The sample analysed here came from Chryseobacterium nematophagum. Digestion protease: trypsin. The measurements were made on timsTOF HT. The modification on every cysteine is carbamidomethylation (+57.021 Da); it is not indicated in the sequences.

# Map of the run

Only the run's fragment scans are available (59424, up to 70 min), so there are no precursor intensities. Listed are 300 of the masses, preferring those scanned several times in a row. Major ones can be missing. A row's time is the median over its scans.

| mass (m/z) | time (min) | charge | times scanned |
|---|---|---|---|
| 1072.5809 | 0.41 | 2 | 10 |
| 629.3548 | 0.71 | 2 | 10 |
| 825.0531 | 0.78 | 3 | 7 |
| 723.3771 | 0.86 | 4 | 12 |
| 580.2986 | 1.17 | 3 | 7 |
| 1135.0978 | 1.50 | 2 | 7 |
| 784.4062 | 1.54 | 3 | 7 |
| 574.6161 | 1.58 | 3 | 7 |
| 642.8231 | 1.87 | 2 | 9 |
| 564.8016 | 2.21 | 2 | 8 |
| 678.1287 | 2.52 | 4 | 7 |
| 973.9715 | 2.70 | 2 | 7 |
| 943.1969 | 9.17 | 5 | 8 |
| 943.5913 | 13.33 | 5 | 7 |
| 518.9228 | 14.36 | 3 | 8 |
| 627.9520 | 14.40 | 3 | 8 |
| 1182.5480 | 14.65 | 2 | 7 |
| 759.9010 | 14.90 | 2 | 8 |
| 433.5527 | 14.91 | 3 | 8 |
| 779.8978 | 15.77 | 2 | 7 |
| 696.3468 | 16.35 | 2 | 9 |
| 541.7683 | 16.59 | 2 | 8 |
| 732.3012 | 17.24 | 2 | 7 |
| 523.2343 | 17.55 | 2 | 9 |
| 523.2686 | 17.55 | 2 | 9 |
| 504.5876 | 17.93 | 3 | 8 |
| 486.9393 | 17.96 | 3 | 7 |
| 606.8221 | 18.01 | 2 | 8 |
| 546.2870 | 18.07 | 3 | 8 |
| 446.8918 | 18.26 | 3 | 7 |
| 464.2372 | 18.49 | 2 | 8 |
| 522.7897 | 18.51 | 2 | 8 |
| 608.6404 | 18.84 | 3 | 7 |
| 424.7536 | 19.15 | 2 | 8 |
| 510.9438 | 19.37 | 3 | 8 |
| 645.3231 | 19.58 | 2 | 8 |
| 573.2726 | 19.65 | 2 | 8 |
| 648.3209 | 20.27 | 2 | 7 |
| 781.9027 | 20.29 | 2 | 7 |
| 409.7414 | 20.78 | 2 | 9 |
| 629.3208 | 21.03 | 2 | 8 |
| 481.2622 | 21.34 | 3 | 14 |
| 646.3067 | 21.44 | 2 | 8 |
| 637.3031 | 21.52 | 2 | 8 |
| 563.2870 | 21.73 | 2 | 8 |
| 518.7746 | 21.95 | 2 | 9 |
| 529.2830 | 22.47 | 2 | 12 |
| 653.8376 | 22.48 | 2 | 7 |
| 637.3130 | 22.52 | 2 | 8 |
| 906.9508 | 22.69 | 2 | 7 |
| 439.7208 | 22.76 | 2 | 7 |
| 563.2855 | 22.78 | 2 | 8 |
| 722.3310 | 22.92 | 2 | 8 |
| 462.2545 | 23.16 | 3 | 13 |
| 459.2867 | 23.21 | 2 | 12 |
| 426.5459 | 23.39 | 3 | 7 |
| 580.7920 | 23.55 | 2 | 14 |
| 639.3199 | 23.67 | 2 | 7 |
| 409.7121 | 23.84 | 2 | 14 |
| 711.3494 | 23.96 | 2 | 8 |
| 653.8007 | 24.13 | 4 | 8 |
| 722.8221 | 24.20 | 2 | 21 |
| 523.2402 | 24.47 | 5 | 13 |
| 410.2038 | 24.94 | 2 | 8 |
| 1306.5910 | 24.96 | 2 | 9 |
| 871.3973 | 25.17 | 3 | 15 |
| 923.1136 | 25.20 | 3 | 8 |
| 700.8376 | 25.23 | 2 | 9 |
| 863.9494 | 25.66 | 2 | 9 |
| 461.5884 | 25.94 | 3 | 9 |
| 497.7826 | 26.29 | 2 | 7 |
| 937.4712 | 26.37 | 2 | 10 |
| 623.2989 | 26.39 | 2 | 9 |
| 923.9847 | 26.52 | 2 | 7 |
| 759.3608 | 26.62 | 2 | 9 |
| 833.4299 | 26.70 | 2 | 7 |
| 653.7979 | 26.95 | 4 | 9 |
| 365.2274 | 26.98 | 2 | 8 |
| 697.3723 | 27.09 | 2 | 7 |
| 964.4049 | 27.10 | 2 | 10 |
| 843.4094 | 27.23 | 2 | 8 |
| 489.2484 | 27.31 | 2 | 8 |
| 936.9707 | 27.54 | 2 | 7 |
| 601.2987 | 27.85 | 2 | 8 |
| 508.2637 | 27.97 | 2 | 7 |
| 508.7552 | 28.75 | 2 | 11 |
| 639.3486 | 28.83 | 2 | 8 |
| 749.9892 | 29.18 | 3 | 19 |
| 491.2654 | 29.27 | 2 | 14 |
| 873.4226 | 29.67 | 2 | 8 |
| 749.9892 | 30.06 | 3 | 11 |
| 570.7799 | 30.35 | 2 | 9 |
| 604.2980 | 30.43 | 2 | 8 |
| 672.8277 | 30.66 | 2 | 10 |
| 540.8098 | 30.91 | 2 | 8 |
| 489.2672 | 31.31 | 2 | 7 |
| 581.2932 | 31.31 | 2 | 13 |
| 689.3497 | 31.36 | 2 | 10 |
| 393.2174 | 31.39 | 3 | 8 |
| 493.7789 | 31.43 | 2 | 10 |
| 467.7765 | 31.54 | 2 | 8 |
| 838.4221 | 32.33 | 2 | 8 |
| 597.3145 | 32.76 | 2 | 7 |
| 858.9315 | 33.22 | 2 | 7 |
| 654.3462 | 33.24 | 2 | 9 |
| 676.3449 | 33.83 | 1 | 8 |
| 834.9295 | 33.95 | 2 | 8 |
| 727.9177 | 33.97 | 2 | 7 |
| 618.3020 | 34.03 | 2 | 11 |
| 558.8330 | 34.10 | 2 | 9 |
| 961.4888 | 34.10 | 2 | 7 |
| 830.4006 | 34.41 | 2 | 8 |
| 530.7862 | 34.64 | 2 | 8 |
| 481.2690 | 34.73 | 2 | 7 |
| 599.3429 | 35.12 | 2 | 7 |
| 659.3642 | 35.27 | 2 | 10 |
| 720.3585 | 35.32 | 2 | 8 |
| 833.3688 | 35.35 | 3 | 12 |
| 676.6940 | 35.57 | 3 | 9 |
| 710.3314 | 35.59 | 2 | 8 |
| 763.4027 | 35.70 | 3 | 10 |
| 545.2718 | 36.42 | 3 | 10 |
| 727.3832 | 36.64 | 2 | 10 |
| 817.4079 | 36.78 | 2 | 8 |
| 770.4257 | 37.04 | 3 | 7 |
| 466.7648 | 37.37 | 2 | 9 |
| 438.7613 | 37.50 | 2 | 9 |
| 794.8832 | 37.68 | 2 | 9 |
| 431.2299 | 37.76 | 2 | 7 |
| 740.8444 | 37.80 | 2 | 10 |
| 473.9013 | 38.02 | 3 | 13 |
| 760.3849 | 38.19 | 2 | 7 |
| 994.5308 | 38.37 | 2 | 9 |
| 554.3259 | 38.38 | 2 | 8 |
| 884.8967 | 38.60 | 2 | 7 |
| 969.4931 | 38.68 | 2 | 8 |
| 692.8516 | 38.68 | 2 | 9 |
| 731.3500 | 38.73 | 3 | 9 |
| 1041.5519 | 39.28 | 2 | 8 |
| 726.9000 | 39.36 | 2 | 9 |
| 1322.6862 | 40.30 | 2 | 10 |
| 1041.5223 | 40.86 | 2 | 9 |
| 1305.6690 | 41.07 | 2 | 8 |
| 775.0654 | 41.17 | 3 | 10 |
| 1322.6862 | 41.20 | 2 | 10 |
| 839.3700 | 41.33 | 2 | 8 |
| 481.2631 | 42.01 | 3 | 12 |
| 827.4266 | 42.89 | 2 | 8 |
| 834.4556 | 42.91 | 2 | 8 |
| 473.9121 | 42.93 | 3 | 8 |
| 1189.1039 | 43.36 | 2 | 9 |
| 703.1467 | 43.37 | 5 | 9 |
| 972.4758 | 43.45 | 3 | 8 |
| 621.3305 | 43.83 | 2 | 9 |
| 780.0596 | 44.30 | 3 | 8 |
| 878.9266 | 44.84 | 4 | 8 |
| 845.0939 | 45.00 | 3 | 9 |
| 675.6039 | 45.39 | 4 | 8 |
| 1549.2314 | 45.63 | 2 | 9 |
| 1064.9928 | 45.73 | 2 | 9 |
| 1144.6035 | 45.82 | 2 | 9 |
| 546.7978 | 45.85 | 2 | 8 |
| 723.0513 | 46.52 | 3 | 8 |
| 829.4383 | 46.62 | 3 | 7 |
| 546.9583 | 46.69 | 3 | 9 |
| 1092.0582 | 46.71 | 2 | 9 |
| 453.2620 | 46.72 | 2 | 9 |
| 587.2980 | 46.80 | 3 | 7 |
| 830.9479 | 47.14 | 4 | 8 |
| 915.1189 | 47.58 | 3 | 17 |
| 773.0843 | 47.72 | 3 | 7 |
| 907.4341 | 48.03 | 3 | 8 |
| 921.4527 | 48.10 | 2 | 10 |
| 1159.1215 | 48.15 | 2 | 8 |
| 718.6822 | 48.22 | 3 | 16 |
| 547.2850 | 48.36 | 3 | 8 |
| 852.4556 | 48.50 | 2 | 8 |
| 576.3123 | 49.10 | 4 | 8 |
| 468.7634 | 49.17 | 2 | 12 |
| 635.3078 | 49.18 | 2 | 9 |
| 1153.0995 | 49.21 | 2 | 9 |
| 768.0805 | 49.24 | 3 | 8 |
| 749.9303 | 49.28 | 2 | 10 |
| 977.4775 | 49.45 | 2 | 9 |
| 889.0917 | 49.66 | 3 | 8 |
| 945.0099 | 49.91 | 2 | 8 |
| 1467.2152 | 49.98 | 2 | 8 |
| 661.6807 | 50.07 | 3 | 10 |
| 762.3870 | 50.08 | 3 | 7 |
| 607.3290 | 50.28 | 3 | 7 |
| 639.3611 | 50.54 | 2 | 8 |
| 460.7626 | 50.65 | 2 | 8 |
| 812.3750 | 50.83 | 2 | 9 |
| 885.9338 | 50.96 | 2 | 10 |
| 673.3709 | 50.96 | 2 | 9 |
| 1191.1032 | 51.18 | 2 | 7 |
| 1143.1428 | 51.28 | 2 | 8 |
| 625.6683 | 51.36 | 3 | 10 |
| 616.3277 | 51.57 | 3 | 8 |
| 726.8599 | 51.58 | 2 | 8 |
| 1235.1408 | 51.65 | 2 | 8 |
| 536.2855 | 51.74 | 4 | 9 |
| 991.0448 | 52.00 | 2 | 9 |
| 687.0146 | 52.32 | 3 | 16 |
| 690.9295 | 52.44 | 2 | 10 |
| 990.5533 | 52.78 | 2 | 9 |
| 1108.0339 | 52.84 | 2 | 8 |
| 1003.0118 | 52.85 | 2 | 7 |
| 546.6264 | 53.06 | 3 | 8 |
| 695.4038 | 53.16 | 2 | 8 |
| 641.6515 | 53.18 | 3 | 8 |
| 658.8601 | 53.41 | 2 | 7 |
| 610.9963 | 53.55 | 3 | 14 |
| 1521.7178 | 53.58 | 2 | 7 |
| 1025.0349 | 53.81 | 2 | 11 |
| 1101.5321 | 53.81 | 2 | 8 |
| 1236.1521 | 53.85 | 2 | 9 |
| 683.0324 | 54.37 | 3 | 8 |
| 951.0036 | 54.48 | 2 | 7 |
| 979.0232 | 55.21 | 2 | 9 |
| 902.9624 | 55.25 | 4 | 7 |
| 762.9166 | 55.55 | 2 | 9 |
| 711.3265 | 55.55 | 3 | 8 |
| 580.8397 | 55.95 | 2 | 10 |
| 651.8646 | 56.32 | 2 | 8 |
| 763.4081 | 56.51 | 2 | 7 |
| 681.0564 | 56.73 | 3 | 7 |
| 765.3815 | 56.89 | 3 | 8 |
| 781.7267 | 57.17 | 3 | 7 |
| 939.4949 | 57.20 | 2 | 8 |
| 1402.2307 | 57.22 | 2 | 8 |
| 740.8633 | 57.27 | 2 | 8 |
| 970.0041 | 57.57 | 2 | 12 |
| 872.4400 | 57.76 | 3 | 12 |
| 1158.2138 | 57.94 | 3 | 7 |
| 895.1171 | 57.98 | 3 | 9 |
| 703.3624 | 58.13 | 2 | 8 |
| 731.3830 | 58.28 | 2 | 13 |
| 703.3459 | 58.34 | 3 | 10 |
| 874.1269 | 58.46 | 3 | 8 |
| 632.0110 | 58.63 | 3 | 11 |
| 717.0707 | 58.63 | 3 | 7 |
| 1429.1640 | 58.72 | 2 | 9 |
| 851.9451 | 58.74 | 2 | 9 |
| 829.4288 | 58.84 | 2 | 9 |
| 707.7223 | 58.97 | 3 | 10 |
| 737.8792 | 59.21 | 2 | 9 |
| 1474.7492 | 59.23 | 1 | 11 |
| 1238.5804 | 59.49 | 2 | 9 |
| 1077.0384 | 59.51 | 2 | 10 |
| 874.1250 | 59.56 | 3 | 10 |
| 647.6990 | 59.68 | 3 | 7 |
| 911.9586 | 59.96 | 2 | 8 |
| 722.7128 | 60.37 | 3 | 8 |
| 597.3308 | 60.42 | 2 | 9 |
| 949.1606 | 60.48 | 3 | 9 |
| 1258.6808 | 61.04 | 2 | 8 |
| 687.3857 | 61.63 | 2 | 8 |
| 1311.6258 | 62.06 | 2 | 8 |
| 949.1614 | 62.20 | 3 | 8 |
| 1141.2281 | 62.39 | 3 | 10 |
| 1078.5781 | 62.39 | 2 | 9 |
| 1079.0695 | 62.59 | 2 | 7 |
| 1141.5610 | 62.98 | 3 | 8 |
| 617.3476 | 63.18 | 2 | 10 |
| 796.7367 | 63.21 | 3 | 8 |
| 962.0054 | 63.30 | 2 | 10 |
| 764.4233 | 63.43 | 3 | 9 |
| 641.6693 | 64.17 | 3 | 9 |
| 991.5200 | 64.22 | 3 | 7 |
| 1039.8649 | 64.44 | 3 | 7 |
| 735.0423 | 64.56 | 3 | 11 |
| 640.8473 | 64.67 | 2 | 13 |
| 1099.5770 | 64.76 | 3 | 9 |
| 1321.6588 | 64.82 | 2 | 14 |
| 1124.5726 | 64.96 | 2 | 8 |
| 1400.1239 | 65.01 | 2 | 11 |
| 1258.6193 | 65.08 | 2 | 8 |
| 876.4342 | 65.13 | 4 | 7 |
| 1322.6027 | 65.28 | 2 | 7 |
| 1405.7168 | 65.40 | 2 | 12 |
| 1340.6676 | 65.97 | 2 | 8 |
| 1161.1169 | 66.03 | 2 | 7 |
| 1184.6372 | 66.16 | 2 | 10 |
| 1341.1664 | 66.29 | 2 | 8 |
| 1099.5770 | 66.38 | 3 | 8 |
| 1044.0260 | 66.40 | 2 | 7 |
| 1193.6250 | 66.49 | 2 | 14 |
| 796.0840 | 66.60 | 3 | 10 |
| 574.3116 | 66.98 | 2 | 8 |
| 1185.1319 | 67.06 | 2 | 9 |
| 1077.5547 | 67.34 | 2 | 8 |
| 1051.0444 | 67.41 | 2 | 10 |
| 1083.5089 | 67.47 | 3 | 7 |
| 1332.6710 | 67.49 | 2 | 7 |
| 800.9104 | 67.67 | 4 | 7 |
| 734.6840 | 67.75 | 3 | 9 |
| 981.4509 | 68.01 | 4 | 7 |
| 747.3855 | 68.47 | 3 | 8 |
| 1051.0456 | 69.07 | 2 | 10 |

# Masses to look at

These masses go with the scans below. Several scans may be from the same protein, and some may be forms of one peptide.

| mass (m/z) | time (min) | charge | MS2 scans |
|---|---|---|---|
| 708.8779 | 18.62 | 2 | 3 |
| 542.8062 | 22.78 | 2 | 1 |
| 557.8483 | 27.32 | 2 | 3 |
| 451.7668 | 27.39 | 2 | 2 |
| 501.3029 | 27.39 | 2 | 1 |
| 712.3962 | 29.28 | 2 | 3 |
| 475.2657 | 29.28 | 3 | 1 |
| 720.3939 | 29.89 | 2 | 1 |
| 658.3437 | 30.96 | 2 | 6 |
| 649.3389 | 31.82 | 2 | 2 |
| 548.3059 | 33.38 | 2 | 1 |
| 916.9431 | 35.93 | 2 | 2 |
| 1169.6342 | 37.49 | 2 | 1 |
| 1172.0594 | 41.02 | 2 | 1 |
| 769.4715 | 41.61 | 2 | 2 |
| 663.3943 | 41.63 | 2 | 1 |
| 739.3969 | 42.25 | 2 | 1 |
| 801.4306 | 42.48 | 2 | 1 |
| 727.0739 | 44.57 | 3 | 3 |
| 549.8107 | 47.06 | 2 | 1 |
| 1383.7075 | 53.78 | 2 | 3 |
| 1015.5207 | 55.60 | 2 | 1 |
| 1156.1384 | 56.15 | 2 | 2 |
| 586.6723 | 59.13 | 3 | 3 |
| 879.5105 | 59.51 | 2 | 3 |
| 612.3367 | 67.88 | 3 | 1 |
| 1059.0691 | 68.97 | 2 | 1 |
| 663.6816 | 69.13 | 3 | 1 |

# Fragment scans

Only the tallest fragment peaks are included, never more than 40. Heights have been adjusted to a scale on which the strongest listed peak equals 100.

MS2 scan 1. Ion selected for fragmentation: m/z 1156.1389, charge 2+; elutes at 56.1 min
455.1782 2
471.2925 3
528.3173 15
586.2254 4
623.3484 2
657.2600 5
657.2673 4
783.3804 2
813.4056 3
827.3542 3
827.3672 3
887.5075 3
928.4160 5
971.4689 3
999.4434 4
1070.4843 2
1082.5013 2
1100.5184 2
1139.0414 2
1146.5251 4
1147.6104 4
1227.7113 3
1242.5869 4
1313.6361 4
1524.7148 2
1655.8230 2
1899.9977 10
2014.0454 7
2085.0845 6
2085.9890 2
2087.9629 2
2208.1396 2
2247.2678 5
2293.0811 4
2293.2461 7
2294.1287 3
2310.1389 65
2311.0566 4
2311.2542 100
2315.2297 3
Peaks accounted for:
471.29	y4
528.32	y5
623.35	b6
783.38	b7
887.51	y8
971.47	b9
1147.61	p-NH3++
1227.71	y11
1900.00	y17
2014.05	y18
2085.08	y19
2311.25	p
Call: IIANPNCSTIQLVM[Oxidation]VLGPLNK
Confidence: almost certain
Protein: Aspartate-semialdehyde dehydrogenase (asd, A0A3M7LE45)

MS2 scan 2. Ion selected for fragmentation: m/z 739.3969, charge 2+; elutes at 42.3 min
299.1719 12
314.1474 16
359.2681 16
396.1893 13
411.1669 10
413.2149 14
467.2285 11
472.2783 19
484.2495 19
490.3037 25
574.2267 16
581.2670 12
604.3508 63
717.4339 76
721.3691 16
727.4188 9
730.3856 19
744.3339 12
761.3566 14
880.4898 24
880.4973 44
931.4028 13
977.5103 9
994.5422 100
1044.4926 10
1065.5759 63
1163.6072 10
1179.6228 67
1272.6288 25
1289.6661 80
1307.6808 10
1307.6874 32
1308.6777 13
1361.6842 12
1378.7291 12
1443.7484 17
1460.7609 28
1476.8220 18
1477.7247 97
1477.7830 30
Peaks accounted for:
299.17	b3
314.15	internal-AQN
359.27	y3
396.19	b4-NH3
413.21	b4
467.23	b5-NH3
484.25	b5
490.30	y4
581.27	b6-NH3
604.35	y5
717.43	y6
730.39	p-H2O++
744.33	b7-NH3
761.36	b7
880.50	y7
977.51	y8-NH3
994.54	y8
1065.58	y9
1179.62	y10
1307.68	y11
1308.68	y11 13C
1361.68	y12-NH3
1378.73	y12
1477.78	p
Call: VAQNANYINMLVK
Confidence: almost certain
Protein: DUF5689 domain-containing protein (D1632_03220, A0A3M7LE35)

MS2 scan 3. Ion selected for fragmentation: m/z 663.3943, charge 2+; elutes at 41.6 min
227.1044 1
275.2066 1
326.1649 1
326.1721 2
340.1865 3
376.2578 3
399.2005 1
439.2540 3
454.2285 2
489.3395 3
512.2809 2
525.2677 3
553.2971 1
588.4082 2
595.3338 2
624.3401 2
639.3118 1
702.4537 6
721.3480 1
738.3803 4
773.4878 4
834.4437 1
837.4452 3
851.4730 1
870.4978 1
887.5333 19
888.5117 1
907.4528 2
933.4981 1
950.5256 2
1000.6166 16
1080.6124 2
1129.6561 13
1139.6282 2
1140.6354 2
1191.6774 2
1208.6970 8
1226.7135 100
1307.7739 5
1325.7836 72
Peaks accounted for:
227.10	internal-PE
275.21	y2
326.17	b3
340.19	internal-PEI
376.26	y3
399.20	internal-NANV
439.25	b4
454.23	internal-PEIN
489.34	y4
525.27	internal-PEINA
553.30	b5
588.41	y5
624.34	b6
639.31	internal-PEINAN
702.45	y6
721.35	b7-NH3
738.38	b7
773.49	y7
837.45	b8
870.50	y8-NH3
887.53	y8
933.50	b9-NH3
950.53	b9
1000.62	y9
1129.66	y10
1208.70	y11-H2O
1226.71	y11
1325.78	p
Call: VPEINANVLTKK
Confidence: almost certain
Protein: Aspartate-semialdehyde dehydrogenase (asd, A0A3M7LE45)

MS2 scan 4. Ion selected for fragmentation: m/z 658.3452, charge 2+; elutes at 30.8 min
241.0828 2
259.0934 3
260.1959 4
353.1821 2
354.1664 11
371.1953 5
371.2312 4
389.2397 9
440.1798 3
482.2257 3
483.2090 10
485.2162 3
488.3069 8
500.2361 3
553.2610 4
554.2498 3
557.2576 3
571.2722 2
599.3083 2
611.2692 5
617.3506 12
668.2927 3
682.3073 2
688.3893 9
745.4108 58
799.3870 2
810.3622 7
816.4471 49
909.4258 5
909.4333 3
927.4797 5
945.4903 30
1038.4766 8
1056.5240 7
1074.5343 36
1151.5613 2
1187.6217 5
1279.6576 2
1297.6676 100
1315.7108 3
Peaks accounted for:
241.08	internal-EE-H2O
259.09	internal-EE
260.20	y2
353.18	b3-H2O
354.17	b3-NH3
371.20	b3
371.23	y3-H2O
389.24	y3
482.23	b4-H2O
483.21	b4-NH3
488.31	y4
500.24	b4
553.26	b5-H2O
554.25	b5-NH3
571.27	b5
611.27	b6-NH3
617.35	y5
682.31	b7-NH3
688.39	y6
745.41	y7
810.36	b8-H2O
816.45	y8
909.43	b9-H2O
927.48	y9-H2O
945.49	y9
1038.48	b10-H2O
1056.52	y10-H2O
1074.53	y10
1151.56	b11-H2O
1187.62	y11
Call: QLEEAGAEVELK
Confidence: almost certain
Protein: Large ribosomal subunit protein bL12 (rplL, A0A3M7L5P5)

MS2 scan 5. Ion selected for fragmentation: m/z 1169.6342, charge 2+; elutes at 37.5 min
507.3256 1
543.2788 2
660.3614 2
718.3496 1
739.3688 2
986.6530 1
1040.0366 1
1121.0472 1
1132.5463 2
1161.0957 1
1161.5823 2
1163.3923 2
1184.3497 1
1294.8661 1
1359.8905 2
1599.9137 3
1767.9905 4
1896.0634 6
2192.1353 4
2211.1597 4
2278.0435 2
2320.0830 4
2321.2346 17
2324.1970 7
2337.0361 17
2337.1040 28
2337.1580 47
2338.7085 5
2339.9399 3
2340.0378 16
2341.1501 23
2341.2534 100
Peaks accounted for:
660.36	y6
739.37	b8
1040.04	b21++
1599.91	y15
1767.99	y17
1896.06	y19
2192.14	b22
Call: DIVDGAPAPIKTGISKDEAEALK
Confidence: highly likely
Protein: Large ribosomal subunit protein bL12 (rplL, A0A3M7L5P5)

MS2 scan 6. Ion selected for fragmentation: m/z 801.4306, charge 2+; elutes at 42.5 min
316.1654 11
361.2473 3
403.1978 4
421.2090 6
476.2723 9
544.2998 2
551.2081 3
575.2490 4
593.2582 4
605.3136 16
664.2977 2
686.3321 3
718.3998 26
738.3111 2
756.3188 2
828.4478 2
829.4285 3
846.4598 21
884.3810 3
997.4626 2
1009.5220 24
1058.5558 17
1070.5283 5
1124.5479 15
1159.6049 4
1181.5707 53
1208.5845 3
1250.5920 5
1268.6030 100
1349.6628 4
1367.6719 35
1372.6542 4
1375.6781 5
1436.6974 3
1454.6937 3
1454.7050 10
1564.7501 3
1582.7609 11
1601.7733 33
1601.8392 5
Peaks accounted for:
544.30	b5
1058.56	y10
1159.60	y11
1375.68	y13
1601.84	p
Call: ILSETPGVVVMDDVK
Confidence: about even
Protein: Aspartate-semialdehyde dehydrogenase (asd, A0A3M7LE45), if the peptide is right

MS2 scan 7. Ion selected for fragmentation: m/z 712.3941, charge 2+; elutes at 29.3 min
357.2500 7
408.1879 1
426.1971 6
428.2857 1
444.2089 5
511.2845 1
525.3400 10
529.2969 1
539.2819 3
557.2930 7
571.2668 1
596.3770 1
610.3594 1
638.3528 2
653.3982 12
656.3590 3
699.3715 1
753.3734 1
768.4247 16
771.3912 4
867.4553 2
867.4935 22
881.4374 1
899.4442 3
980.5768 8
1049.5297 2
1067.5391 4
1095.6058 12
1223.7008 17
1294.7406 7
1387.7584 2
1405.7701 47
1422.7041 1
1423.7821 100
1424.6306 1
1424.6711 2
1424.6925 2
Peaks accounted for:
357.25	y3
426.20	b4-H2O
428.29	y4
444.21	b4
525.34	y5
529.30	a5
539.28	b5-H2O
557.29	b5
596.38	y6
638.35	b6-H2O
653.40	y7
656.36	b6
753.37	b7-H2O
768.42	y8
771.39	b7
867.49	y9
881.44	b9-H2O
899.44	b9
980.58	y10
1049.53	b11-H2O
1067.54	b11
1095.61	y11
1223.70	y12
1294.74	y13
1423.78	p
Call: EAKDIVDGAPAPIK
Confidence: almost certain
Protein: Large ribosomal subunit protein bL12 (rplL, A0A3M7L5P5)

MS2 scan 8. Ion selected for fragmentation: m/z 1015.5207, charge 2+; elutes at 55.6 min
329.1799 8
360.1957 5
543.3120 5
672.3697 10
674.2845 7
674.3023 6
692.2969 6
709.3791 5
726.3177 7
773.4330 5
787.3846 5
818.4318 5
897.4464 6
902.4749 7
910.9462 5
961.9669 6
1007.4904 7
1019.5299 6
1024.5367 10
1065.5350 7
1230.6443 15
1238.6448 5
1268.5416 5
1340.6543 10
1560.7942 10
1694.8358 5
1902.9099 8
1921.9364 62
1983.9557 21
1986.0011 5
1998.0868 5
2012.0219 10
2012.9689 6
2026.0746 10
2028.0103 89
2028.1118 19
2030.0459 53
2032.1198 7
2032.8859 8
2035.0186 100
Peaks accounted for:
329.18	b3
360.20	y3
543.31	b5
672.37	y6
773.43	y7
818.43	b7
902.47	y8
1065.54	y9
1340.65	y11
Call: SQLITFQFYETALQANR
Confidence: highly likely
Protein: DUF2007 domain-containing protein (D1632_06220, A0A3M7L922)

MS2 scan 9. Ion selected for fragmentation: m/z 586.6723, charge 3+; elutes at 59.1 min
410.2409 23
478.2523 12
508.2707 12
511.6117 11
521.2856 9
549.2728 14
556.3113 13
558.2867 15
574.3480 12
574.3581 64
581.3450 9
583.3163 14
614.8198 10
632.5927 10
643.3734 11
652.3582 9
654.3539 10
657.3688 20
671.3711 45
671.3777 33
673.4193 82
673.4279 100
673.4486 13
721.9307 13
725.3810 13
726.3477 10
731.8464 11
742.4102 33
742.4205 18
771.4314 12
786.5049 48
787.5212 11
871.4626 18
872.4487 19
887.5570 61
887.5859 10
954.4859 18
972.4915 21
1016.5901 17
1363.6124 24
Peaks accounted for:
558.29	b5
574.36	y5
643.37	a6
654.35	b6-NH3
671.37	b6
673.43	y6
721.93	y13++
725.38	b7-NH3
742.41	b7
786.50	y7
871.46	b8
887.56	y8
954.49	b9-H2O
972.49	b9
1016.59	y9
Call: SDLKNLAETLVNLTVK
Confidence: almost certain
Protein: Large ribosomal subunit protein bL12 (rplL, A0A3M7L5P5)

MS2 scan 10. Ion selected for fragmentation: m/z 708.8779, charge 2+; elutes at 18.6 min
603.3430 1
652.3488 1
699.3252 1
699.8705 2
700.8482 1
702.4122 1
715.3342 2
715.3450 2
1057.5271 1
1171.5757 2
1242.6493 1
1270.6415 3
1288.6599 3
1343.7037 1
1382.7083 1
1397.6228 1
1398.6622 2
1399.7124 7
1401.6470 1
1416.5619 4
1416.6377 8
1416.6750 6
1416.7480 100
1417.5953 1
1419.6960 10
Peaks accounted for:
603.34	y5
699.87	p-H2O++
1242.65	a12
1270.64	b12
1416.75	p
Call: NKANEVASQVQTK
Confidence: about even
Protein: YtxH domain-containing protein (D1632_12065, A0A3M7LA72), if the peptide is right

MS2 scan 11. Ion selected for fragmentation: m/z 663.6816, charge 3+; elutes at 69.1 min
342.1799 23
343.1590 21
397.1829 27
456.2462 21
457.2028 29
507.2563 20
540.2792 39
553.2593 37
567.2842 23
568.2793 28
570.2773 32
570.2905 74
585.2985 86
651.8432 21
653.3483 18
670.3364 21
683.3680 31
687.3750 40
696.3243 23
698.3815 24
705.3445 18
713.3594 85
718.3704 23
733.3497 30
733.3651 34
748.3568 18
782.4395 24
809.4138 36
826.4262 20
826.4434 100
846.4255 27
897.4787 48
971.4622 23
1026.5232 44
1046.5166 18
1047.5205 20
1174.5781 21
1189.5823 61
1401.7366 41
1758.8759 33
Peaks accounted for:
342.18	internal-NNL
343.16	internal-VEN
397.18	b5-H2O
456.25	internal-IVEN
457.20	internal-VENN
567.28	b7-H2O
568.28	b7-NH3
570.29	y5-H2O
585.30	b7
670.34	y6-NH3
687.38	y6
696.32	b8-NH3
713.36	b8
782.44	y7-H2O
809.41	b9-NH3
826.44	b9
897.48	b10
1026.52	b11
1189.58	b12
1401.74	b14
1758.88	b17
Call: GAATNAVQIAEYIVENNLV
Confidence: almost certain
Protein: Aspartate-semialdehyde dehydrogenase (asd, A0A3M7LE45)

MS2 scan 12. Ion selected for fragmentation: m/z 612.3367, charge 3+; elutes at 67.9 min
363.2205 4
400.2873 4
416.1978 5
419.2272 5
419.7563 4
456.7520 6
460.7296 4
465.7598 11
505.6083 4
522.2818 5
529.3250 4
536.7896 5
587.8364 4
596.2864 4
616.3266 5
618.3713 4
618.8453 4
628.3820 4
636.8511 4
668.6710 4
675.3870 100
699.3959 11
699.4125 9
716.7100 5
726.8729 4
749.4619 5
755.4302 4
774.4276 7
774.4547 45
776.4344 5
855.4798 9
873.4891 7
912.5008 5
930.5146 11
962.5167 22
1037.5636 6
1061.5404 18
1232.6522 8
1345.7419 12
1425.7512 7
Peaks accounted for:
416.20	internal-MVGQ
456.75	b10-H2O++
465.76	b10++
522.28	b11-H2O++
529.33	b5
618.37	y5
628.38	b6
675.39	y6
774.45	y7
855.48	b9-H2O
873.49	b9
912.50	b10-H2O
930.51	b10
962.52	y9
1061.54	b11
Call: MKVAVVGSTGMVGQVMLK
Confidence: highly likely
Protein: Aspartate-semialdehyde dehydrogenase (asd, A0A3M7LE45)

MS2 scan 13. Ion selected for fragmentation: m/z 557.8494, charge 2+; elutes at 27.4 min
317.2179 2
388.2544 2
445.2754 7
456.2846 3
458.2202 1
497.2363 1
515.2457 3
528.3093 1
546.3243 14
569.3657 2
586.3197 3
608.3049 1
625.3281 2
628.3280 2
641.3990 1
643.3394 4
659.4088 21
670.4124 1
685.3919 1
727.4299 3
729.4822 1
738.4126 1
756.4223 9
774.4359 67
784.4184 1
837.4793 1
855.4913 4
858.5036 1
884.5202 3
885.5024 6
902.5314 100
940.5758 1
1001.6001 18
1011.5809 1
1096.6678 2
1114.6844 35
Peaks accounted for:
317.22	y3
388.25	y4
445.28	y5
456.28	b4
528.31	y6-H2O
546.32	y6
569.37	b5
641.40	y7-H2O
659.41	y7
670.41	b6
727.43	b7
756.42	y8-H2O
774.44	y8
837.48	b9-H2O
855.49	b9
884.52	y9-H2O
885.50	y9-NH3
902.53	y9
1001.60	y10
1114.68	p
Call: LVKDLTGAGLK
Confidence: almost certain
Protein: Large ribosomal subunit protein bL12 (rplL, A0A3M7L5P5)

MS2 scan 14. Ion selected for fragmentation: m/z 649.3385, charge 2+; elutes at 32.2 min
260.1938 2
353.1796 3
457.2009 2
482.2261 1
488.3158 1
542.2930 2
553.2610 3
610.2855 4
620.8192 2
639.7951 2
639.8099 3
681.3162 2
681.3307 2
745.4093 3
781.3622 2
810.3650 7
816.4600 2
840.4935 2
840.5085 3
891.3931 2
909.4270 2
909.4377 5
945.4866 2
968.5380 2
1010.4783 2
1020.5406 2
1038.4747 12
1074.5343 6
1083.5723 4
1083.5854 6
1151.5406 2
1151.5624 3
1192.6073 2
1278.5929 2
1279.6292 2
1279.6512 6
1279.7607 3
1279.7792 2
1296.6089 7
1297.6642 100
Peaks accounted for: none made
Call: not identified

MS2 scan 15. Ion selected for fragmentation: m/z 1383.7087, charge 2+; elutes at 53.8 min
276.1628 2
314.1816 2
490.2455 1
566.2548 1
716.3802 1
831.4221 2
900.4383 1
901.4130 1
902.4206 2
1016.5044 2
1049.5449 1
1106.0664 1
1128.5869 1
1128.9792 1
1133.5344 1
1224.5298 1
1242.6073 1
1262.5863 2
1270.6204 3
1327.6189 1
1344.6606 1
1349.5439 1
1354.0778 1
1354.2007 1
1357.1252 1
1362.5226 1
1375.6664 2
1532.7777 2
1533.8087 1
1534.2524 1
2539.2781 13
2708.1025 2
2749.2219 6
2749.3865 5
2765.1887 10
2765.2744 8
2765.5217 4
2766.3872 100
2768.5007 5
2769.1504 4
Peaks accounted for:
490.25	y4
831.42	y7
901.41	b8
2539.28	y22
2766.39	p
Call: NLPNM[Oxidation]SEVIINPQLENIVQNVDEK
Confidence: about even
Protein: Uncharacterized protein (D1632_16540, A0A3M7L5Q1), if the peptide is right

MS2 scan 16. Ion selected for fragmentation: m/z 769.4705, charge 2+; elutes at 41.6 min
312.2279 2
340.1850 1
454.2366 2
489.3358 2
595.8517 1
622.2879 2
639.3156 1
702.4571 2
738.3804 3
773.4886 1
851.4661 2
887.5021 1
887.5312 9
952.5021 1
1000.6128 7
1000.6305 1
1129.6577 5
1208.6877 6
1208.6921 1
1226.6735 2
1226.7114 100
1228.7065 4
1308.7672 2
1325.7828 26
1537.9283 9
Against scan 3, this peptide measures about 212.15 Da heavier. Shared peaks include that scan's y4, y6, y7, y8, y9, y10 and y11.
Peaks accounted for:
312.23	b3
340.19	internal-PEI
489.34	y4
702.46	y6
773.49	y7
887.53	y8
1000.61	y9
1129.66	y10
1208.69	y11-H2O
1226.71	y11
1325.78	y12
1537.93	p
Call: LVVPEINANVLTKK
Confidence: almost certain
Protein: Aspartate-semialdehyde dehydrogenase (asd, A0A3M7LE45)

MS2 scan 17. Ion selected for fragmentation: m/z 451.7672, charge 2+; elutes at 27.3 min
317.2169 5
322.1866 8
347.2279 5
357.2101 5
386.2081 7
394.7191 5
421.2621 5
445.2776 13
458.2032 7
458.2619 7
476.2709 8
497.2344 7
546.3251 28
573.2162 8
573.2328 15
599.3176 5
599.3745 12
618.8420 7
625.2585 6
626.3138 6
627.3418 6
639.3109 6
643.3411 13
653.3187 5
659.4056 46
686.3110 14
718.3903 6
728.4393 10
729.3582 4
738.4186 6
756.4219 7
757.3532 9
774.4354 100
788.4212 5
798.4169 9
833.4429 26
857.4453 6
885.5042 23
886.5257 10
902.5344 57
Relative to scan 13, the neutral mass is about 212.16 Da lighter. Shared peaks include scan 13's y3, y5, y6, y7 and y8. Shifted by that mass: scan 13's b5 to 357.21 (b3 here), b9 to 643.34 (b7 here).
Peaks accounted for:
317.22	y3
357.21	b3
445.28	y5
458.26	b4
546.33	y6
626.31	b7-NH3
643.34	b7
659.41	y7
738.42	b8-H2O
756.42	b8
774.44	y8
902.53	p
Call: KDLTGAGLK
Confidence: almost certain
Protein: Large ribosomal subunit protein bL12 (rplL, A0A3M7L5P5)

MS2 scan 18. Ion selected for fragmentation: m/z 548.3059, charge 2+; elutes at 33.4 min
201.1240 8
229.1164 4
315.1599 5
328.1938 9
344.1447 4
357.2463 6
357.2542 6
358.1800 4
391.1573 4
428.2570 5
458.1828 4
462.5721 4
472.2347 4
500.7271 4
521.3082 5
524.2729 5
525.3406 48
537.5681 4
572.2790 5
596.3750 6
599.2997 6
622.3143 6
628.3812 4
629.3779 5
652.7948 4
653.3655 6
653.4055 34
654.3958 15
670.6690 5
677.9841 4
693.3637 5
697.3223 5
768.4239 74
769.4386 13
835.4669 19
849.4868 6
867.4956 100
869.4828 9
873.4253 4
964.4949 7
Relative to scan 7, this peptide measures about 328.18 Da lighter. Recurring here: scan 7's y3, y5, y6, y7, y8 and y9. Shifted by that mass: scan 7's b5 to 229.12 (b2 here).
Peaks accounted for:
201.12	a2
229.12	b2
357.25	y3
525.34	y5
596.38	y6
653.41	y7
768.42	y8
849.49	y9-H2O
867.50	y9
Call: DIVDGAPAPIK
Confidence: almost certain
Protein: Large ribosomal subunit protein bL12 (rplL, A0A3M7L5P5)

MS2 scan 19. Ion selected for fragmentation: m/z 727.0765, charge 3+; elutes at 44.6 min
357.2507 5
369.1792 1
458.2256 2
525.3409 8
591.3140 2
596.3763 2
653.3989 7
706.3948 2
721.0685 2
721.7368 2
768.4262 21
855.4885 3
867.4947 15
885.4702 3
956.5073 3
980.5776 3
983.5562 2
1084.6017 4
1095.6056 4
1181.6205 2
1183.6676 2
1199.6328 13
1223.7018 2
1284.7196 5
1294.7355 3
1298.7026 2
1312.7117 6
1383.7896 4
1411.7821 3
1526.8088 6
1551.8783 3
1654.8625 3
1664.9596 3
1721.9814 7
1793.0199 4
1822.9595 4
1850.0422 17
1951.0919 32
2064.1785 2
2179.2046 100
Compared with scan 7, this peptide measures about 755.43 Da heavier. Shared peaks include that scan's y6, y7, y8, y9, y10, y11, y12 and y13. Shifted by that mass: scan 7's b4 to 1199.63 (b12 here), b5 to 1312.71 (b13 here), b6 to 1411.78 (b14 here), b7 to 1526.81 (b15 here), b9 to 1654.86 (b17 here).
Peaks accounted for:
357.25	y3
369.18	b4-H2O
458.23	b5
525.34	y5
591.31	b12-H2O++
596.38	y6
653.40	y7
706.39	b14++
721.07	p-H2O+++
768.43	y8
867.49	y9
885.47	b9
956.51	b10
980.58	y10
1084.60	b11
1095.61	y11
1181.62	b12-H2O
1199.63	b12
1223.70	y12
1284.72	a13
1294.74	y13
1312.71	b13
1383.79	a14
1411.78	b14
1526.81	b15
1551.88	y15
1654.86	b17
1664.96	y16
1721.98	y17
1793.02	y18
1822.96	b19
1850.04	y19
1951.09	y20
2064.18	y21
2179.20	p
Call: DLTGAGLKEAKDIVDGAPAPIK
Confidence: almost certain
Protein: Large ribosomal subunit protein bL12 (rplL, A0A3M7L5P5)

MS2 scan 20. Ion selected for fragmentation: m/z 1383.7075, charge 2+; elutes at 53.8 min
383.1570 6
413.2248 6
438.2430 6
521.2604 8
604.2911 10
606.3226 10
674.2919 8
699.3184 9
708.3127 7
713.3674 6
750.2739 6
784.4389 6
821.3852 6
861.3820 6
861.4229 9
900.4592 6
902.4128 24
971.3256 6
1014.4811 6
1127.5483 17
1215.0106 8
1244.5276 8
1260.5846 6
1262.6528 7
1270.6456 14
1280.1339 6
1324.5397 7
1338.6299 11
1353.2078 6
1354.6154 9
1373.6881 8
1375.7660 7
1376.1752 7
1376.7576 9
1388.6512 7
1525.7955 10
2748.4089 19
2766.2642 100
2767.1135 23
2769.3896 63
Peaks accounted for:
604.29	y5
1014.48	b9
1525.80	y13
Call: NLPNM[Oxidation]SEVIINPQLENIVQNVDEK
Confidence: about even
Protein: Uncharacterized protein (D1632_16540, A0A3M7L5Q1), if the peptide is right

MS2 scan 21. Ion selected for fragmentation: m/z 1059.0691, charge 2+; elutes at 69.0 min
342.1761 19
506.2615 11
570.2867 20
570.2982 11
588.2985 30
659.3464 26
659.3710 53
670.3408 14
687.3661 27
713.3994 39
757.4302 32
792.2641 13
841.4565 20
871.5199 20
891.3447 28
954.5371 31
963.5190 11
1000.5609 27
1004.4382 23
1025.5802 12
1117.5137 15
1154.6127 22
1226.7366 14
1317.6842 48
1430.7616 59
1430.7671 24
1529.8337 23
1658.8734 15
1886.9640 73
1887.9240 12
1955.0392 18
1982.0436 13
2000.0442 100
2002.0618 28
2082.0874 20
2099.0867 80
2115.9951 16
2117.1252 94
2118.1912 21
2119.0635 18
Against scan 11, this peptide measures about 128.10 Da heavier. The peaks in common include that scan's y6. Shifted by that mass: that scan's b7 to 713.40 (b8 here), b8 to 841.46 (b9 here), b9 to 954.54 (b10 here), b10 to 1025.58 (b11 here), b11 to 1154.61 (b12 here).
Peaks accounted for:
342.18	internal-NNL
570.29	y5-H2O
588.30	y5
659.35	b13++
670.34	y6-NH3
687.37	y6
713.40	b8
841.46	b9
954.54	b10
963.52	y8
1025.58	b11
1154.61	b12
1317.68	b13
1430.76	b14
1529.83	b15
1658.87	b16
1886.96	b18
1982.04	b19-H2O
2000.04	b19
2117.13	p
Call: KGAATNAVQIAEYIVENNLV
Confidence: almost certain
Protein: Aspartate-semialdehyde dehydrogenase (asd, A0A3M7LE45)
Apparently also in the isolation window: VDM[Oxidation]VDDAELLELVELELR, 2+, precursor 1059.05. Ions: y5 659.37, y7 871.52, b8 891.34, b10 1117.51, y10 1226.74

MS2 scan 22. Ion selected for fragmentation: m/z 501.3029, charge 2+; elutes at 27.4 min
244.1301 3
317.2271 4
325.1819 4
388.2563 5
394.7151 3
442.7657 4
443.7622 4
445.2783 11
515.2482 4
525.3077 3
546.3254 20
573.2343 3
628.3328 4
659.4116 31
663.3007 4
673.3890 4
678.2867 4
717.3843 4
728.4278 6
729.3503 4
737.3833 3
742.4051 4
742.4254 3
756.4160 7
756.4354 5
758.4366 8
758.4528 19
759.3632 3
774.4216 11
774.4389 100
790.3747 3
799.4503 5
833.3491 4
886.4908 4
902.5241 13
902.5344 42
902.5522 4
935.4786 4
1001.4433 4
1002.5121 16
Against scan 17, the neutral mass is about 99.07 Da heavier. The peaks in common include scan 17's y5, y6, y7 and y8. Moved by the same mass: scan 17's b7 to 742.41 (b8 here).
Peaks accounted for:
244.13	internal-KD
388.26	y4
442.77	y9-H2O++
445.28	y5
546.33	y6
659.41	y7
742.41	b8
774.44	y8
902.53	y9
Call: VKDLTGAGLK
Confidence: almost certain
Protein: Large ribosomal subunit protein bL12 (rplL, A0A3M7L5P5)

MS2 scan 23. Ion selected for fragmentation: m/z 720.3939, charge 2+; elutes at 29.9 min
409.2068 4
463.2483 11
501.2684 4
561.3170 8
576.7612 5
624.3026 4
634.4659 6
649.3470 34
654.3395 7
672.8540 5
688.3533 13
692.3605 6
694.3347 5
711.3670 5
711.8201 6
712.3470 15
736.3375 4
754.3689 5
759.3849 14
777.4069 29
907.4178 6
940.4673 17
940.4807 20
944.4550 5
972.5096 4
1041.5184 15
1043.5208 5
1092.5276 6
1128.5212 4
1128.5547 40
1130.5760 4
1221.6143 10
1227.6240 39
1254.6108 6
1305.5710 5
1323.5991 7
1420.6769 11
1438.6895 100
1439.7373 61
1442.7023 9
Peaks accounted for:
463.25	y5
649.35	y7
759.38	y8-H2O
777.41	y8
940.47	y9
1041.52	y10
1128.55	y11
1227.62	y12
Call: VIVSTYQSVTGTGK
Confidence: almost certain
Protein: Aspartate-semialdehyde dehydrogenase (asd, A0A3M7LE45)

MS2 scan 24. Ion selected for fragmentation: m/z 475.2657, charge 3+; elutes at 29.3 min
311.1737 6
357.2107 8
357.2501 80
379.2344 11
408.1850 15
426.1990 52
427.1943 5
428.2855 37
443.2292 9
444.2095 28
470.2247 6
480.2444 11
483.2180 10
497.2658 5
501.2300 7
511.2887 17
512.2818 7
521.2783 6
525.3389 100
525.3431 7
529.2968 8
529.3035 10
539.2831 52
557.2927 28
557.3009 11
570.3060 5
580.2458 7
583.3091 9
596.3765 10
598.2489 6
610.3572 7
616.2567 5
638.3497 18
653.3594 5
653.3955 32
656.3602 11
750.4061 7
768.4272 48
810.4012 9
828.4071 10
The same neutral mass as scan 7, in a different charge state and at about the same time. Shared peaks include that scan's b5, b6, y3, y4, y5, y6, y7 and y8.
Peaks accounted for:
311.17	b3-H2O
357.21	internal-KDI
357.25	y3
379.23	internal-PAPI
426.20	b4-H2O
428.29	y4
444.21	b4
525.34	y5
529.30	a5
539.28	b5-H2O
557.29	b5
596.38	y6
638.35	b6-H2O
653.40	y7
656.36	b6
750.41	y8-H2O
768.43	y8
810.40	b8-H2O
828.41	b8
Call: EAKDIVDGAPAPIK
Confidence: almost certain
Protein: Large ribosomal subunit protein bL12 (rplL, A0A3M7L5P5)

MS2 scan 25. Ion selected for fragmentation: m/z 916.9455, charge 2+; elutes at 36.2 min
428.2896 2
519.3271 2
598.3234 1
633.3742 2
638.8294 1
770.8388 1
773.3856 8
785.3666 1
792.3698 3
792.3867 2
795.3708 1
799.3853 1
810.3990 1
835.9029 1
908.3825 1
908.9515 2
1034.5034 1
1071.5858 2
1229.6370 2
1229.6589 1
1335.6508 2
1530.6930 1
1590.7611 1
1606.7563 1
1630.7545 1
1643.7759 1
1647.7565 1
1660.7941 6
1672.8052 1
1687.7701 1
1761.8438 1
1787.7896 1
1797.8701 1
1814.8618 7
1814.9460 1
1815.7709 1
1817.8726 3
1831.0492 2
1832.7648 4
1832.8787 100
Peaks accounted for:
598.32	b6
792.37	y8
799.39	b8
1034.50	y10
1672.81	y16-H2O
1761.84	y17
1832.88	p
Call: AAVDQLNSEISGDDSIAK
Confidence: about even
Protein: Aspartate-semialdehyde dehydrogenase (asd, A0A3M7LE45), if the peptide is right

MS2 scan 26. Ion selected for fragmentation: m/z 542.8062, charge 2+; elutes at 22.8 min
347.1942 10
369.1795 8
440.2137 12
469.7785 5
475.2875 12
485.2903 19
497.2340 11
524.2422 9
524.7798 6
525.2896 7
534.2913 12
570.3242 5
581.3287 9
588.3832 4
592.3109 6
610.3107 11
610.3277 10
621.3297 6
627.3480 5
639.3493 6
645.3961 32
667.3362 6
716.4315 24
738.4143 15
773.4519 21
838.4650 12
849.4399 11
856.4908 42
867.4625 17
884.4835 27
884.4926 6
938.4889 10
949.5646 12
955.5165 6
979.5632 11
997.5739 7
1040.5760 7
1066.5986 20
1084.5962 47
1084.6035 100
Peaks accounted for:
347.19	y3
369.18	b4
440.21	b5
475.29	y4
485.29	y10++
497.23	b6
534.29	p-NH3++
588.38	y5
592.31	b7-H2O
610.33	b7
645.40	y6
716.43	y7
738.41	b8
773.45	y8
838.47	y9-H2O
849.44	b9-H2O
856.49	y9
867.46	b9
938.49	b10
1084.60	p
Call: DLT[Dehydrated]GAGLKEAK
Confidence: highly likely
Protein: Large ribosomal subunit protein bL12 (rplL, A0A3M7L5P5)

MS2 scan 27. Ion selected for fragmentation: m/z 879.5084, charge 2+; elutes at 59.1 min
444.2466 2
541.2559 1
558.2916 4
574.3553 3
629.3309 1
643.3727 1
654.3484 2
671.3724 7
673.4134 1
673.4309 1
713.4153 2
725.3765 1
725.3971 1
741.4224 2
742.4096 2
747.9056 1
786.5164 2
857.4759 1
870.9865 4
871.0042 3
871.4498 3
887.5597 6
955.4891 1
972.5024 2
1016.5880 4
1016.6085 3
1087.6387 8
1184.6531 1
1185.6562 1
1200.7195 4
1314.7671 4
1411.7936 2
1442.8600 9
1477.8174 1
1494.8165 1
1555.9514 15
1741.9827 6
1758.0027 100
The same neutral mass as scan 9, in a different charge state and at about the same time. Recurring here: that scan's b7, b8, b9, y5, y6, y7, y8 and y9.
Peaks accounted for:
444.25	b4
541.26	b5-NH3
558.29	b5
574.36	y5
654.35	b6-NH3
671.37	b6
673.43	y6
713.42	y13-NH3++
725.38	b7-NH3
742.41	b7
747.91	b14-H2O++
786.52	y7
870.99	p-NH3++
871.45	b8
887.56	y8
955.49	b9-NH3
972.50	b9
1016.61	y9
1087.64	y10
1184.65	b11
1185.66	b11 13C
1200.72	y11
1314.77	y12
1411.79	b13
1442.86	y13
1494.82	b14-H2O
1555.95	y14
1758.00	p
Call: SDLKNLAETLVNLTVK
Confidence: almost certain
Protein: Large ribosomal subunit protein bL12 (rplL, A0A3M7L5P5)

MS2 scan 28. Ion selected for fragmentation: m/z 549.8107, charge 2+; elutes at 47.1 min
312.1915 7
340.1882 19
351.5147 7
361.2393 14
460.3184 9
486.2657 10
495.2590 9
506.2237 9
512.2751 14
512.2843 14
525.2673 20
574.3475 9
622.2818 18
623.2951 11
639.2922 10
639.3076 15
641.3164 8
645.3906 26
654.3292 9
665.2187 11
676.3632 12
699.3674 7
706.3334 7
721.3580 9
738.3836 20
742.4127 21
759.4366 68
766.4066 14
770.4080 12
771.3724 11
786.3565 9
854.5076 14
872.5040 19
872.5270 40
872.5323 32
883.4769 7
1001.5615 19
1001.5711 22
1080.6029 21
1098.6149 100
Peaks accounted for:
312.19	a3
340.19	b3
361.24	y3
460.32	y4
525.27	b5
574.35	y5
622.28	b6-NH3
639.31	b6
645.39	y6
721.36	b7-NH3
738.38	b7
742.41	y7-NH3
759.44	y7
854.51	y8-H2O
872.53	y8
1001.56	y9
1098.61	p
Call: PEINANVLTK
Confidence: almost certain
Protein: Aspartate-semialdehyde dehydrogenase (asd, A0A3M7LE45)

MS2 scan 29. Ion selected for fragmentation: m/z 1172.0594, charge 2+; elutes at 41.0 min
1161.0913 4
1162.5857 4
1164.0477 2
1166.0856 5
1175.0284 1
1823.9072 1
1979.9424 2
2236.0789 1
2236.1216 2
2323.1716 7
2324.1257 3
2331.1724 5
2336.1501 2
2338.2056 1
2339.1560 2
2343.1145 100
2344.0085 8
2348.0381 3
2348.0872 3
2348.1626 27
Peaks accounted for:
1823.91	y16
2343.11	p
Call: NNQYPMPLYSEGKDEVFVGR
Confidence: about even
Protein: Aspartate-semialdehyde dehydrogenase (asd, A0A3M7LE45), if the peptide is right

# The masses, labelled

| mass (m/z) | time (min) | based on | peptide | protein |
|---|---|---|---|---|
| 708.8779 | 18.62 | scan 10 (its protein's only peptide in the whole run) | NKANEVASQVQTK (uncertain) | YtxH domain-containing protein (A0A3M7LA72), if the peptide is right (rests on one peptide) |
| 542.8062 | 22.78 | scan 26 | DLT[Dehydrated]GAGLKEAK | rplL |
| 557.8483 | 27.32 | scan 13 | LVKDLTGAGLK | rplL |
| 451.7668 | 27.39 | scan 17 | KDLTGAGLK | rplL |
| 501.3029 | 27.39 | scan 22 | VKDLTGAGLK | rplL |
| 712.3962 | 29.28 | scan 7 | EAKDIVDGAPAPIK | rplL |
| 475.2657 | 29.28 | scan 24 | EAKDIVDGAPAPIK | rplL |
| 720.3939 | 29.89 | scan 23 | VIVSTYQSVTGTGK | asd |
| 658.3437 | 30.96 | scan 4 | QLEEAGAEVELK | rplL |
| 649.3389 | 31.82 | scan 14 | no label | - |
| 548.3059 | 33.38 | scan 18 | DIVDGAPAPIK | rplL |
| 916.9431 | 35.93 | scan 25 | AAVDQLNSEISGDDSIAK (uncertain) | asd, if the peptide is right |
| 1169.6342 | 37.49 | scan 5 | DIVDGAPAPIKTGISKDEAEALK | rplL |
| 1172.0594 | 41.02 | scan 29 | NNQYPMPLYSEGKDEVFVGR (uncertain) | asd, if the peptide is right |
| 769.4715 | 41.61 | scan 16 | LVVPEINANVLTKK | asd |
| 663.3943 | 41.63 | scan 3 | VPEINANVLTKK | asd |
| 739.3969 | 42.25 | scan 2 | VAQNANYINMLVK | DUF5689 domain-containing protein (A0A3M7LE35) |
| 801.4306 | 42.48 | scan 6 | ILSETPGVVVMDDVK (uncertain) | asd, if the peptide is right |
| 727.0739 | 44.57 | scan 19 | DLTGAGLKEAKDIVDGAPAPIK | rplL |
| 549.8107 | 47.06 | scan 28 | PEINANVLTK | asd |
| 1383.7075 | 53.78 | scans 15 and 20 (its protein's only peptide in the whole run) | NLPNM[Oxidation]SEVIINPQLENIVQNVDEK (uncertain) | Uncharacterized protein (A0A3M7L5Q1), if the peptide is right (rests on one peptide) |
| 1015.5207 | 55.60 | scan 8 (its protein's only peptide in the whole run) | SQLITFQFYETALQANR | DUF2007 domain-containing protein (A0A3M7L922) (rests on one peptide) |
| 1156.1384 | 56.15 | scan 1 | IIANPNCSTIQLVM[Oxidation]VLGPLNK | asd |
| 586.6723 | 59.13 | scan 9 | SDLKNLAETLVNLTVK | rplL |
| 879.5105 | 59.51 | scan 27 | SDLKNLAETLVNLTVK | rplL |
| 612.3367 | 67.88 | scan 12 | MKVAVVGSTGMVGQVMLK | asd |
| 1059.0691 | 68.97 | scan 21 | KGAATNAVQIAEYIVENNLV | asd |
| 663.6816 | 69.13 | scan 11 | GAATNAVQIAEYIVENNLV | asd |

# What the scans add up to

- Scans 1, 3, 11, 12, 16, 21, 23 and 28: 8 peptides of Aspartate-semialdehyde dehydrogenase (asd, A0A3M7LE45). These scans cover residues 1-18, 104-117, 120-140, 147-160 and 311-330 of its 330 residues. Scans 6, 25 and 29 may belong here too.
- Scans 4, 5, 7, 9, 13, 17, 18, 19, 22, 24, 26 and 27: 10 peptides of Large ribosomal subunit protein bL12 (rplL, A0A3M7L5P5). These scans cover residues 2-17, 73-109 and 111-122 of its 122 residues.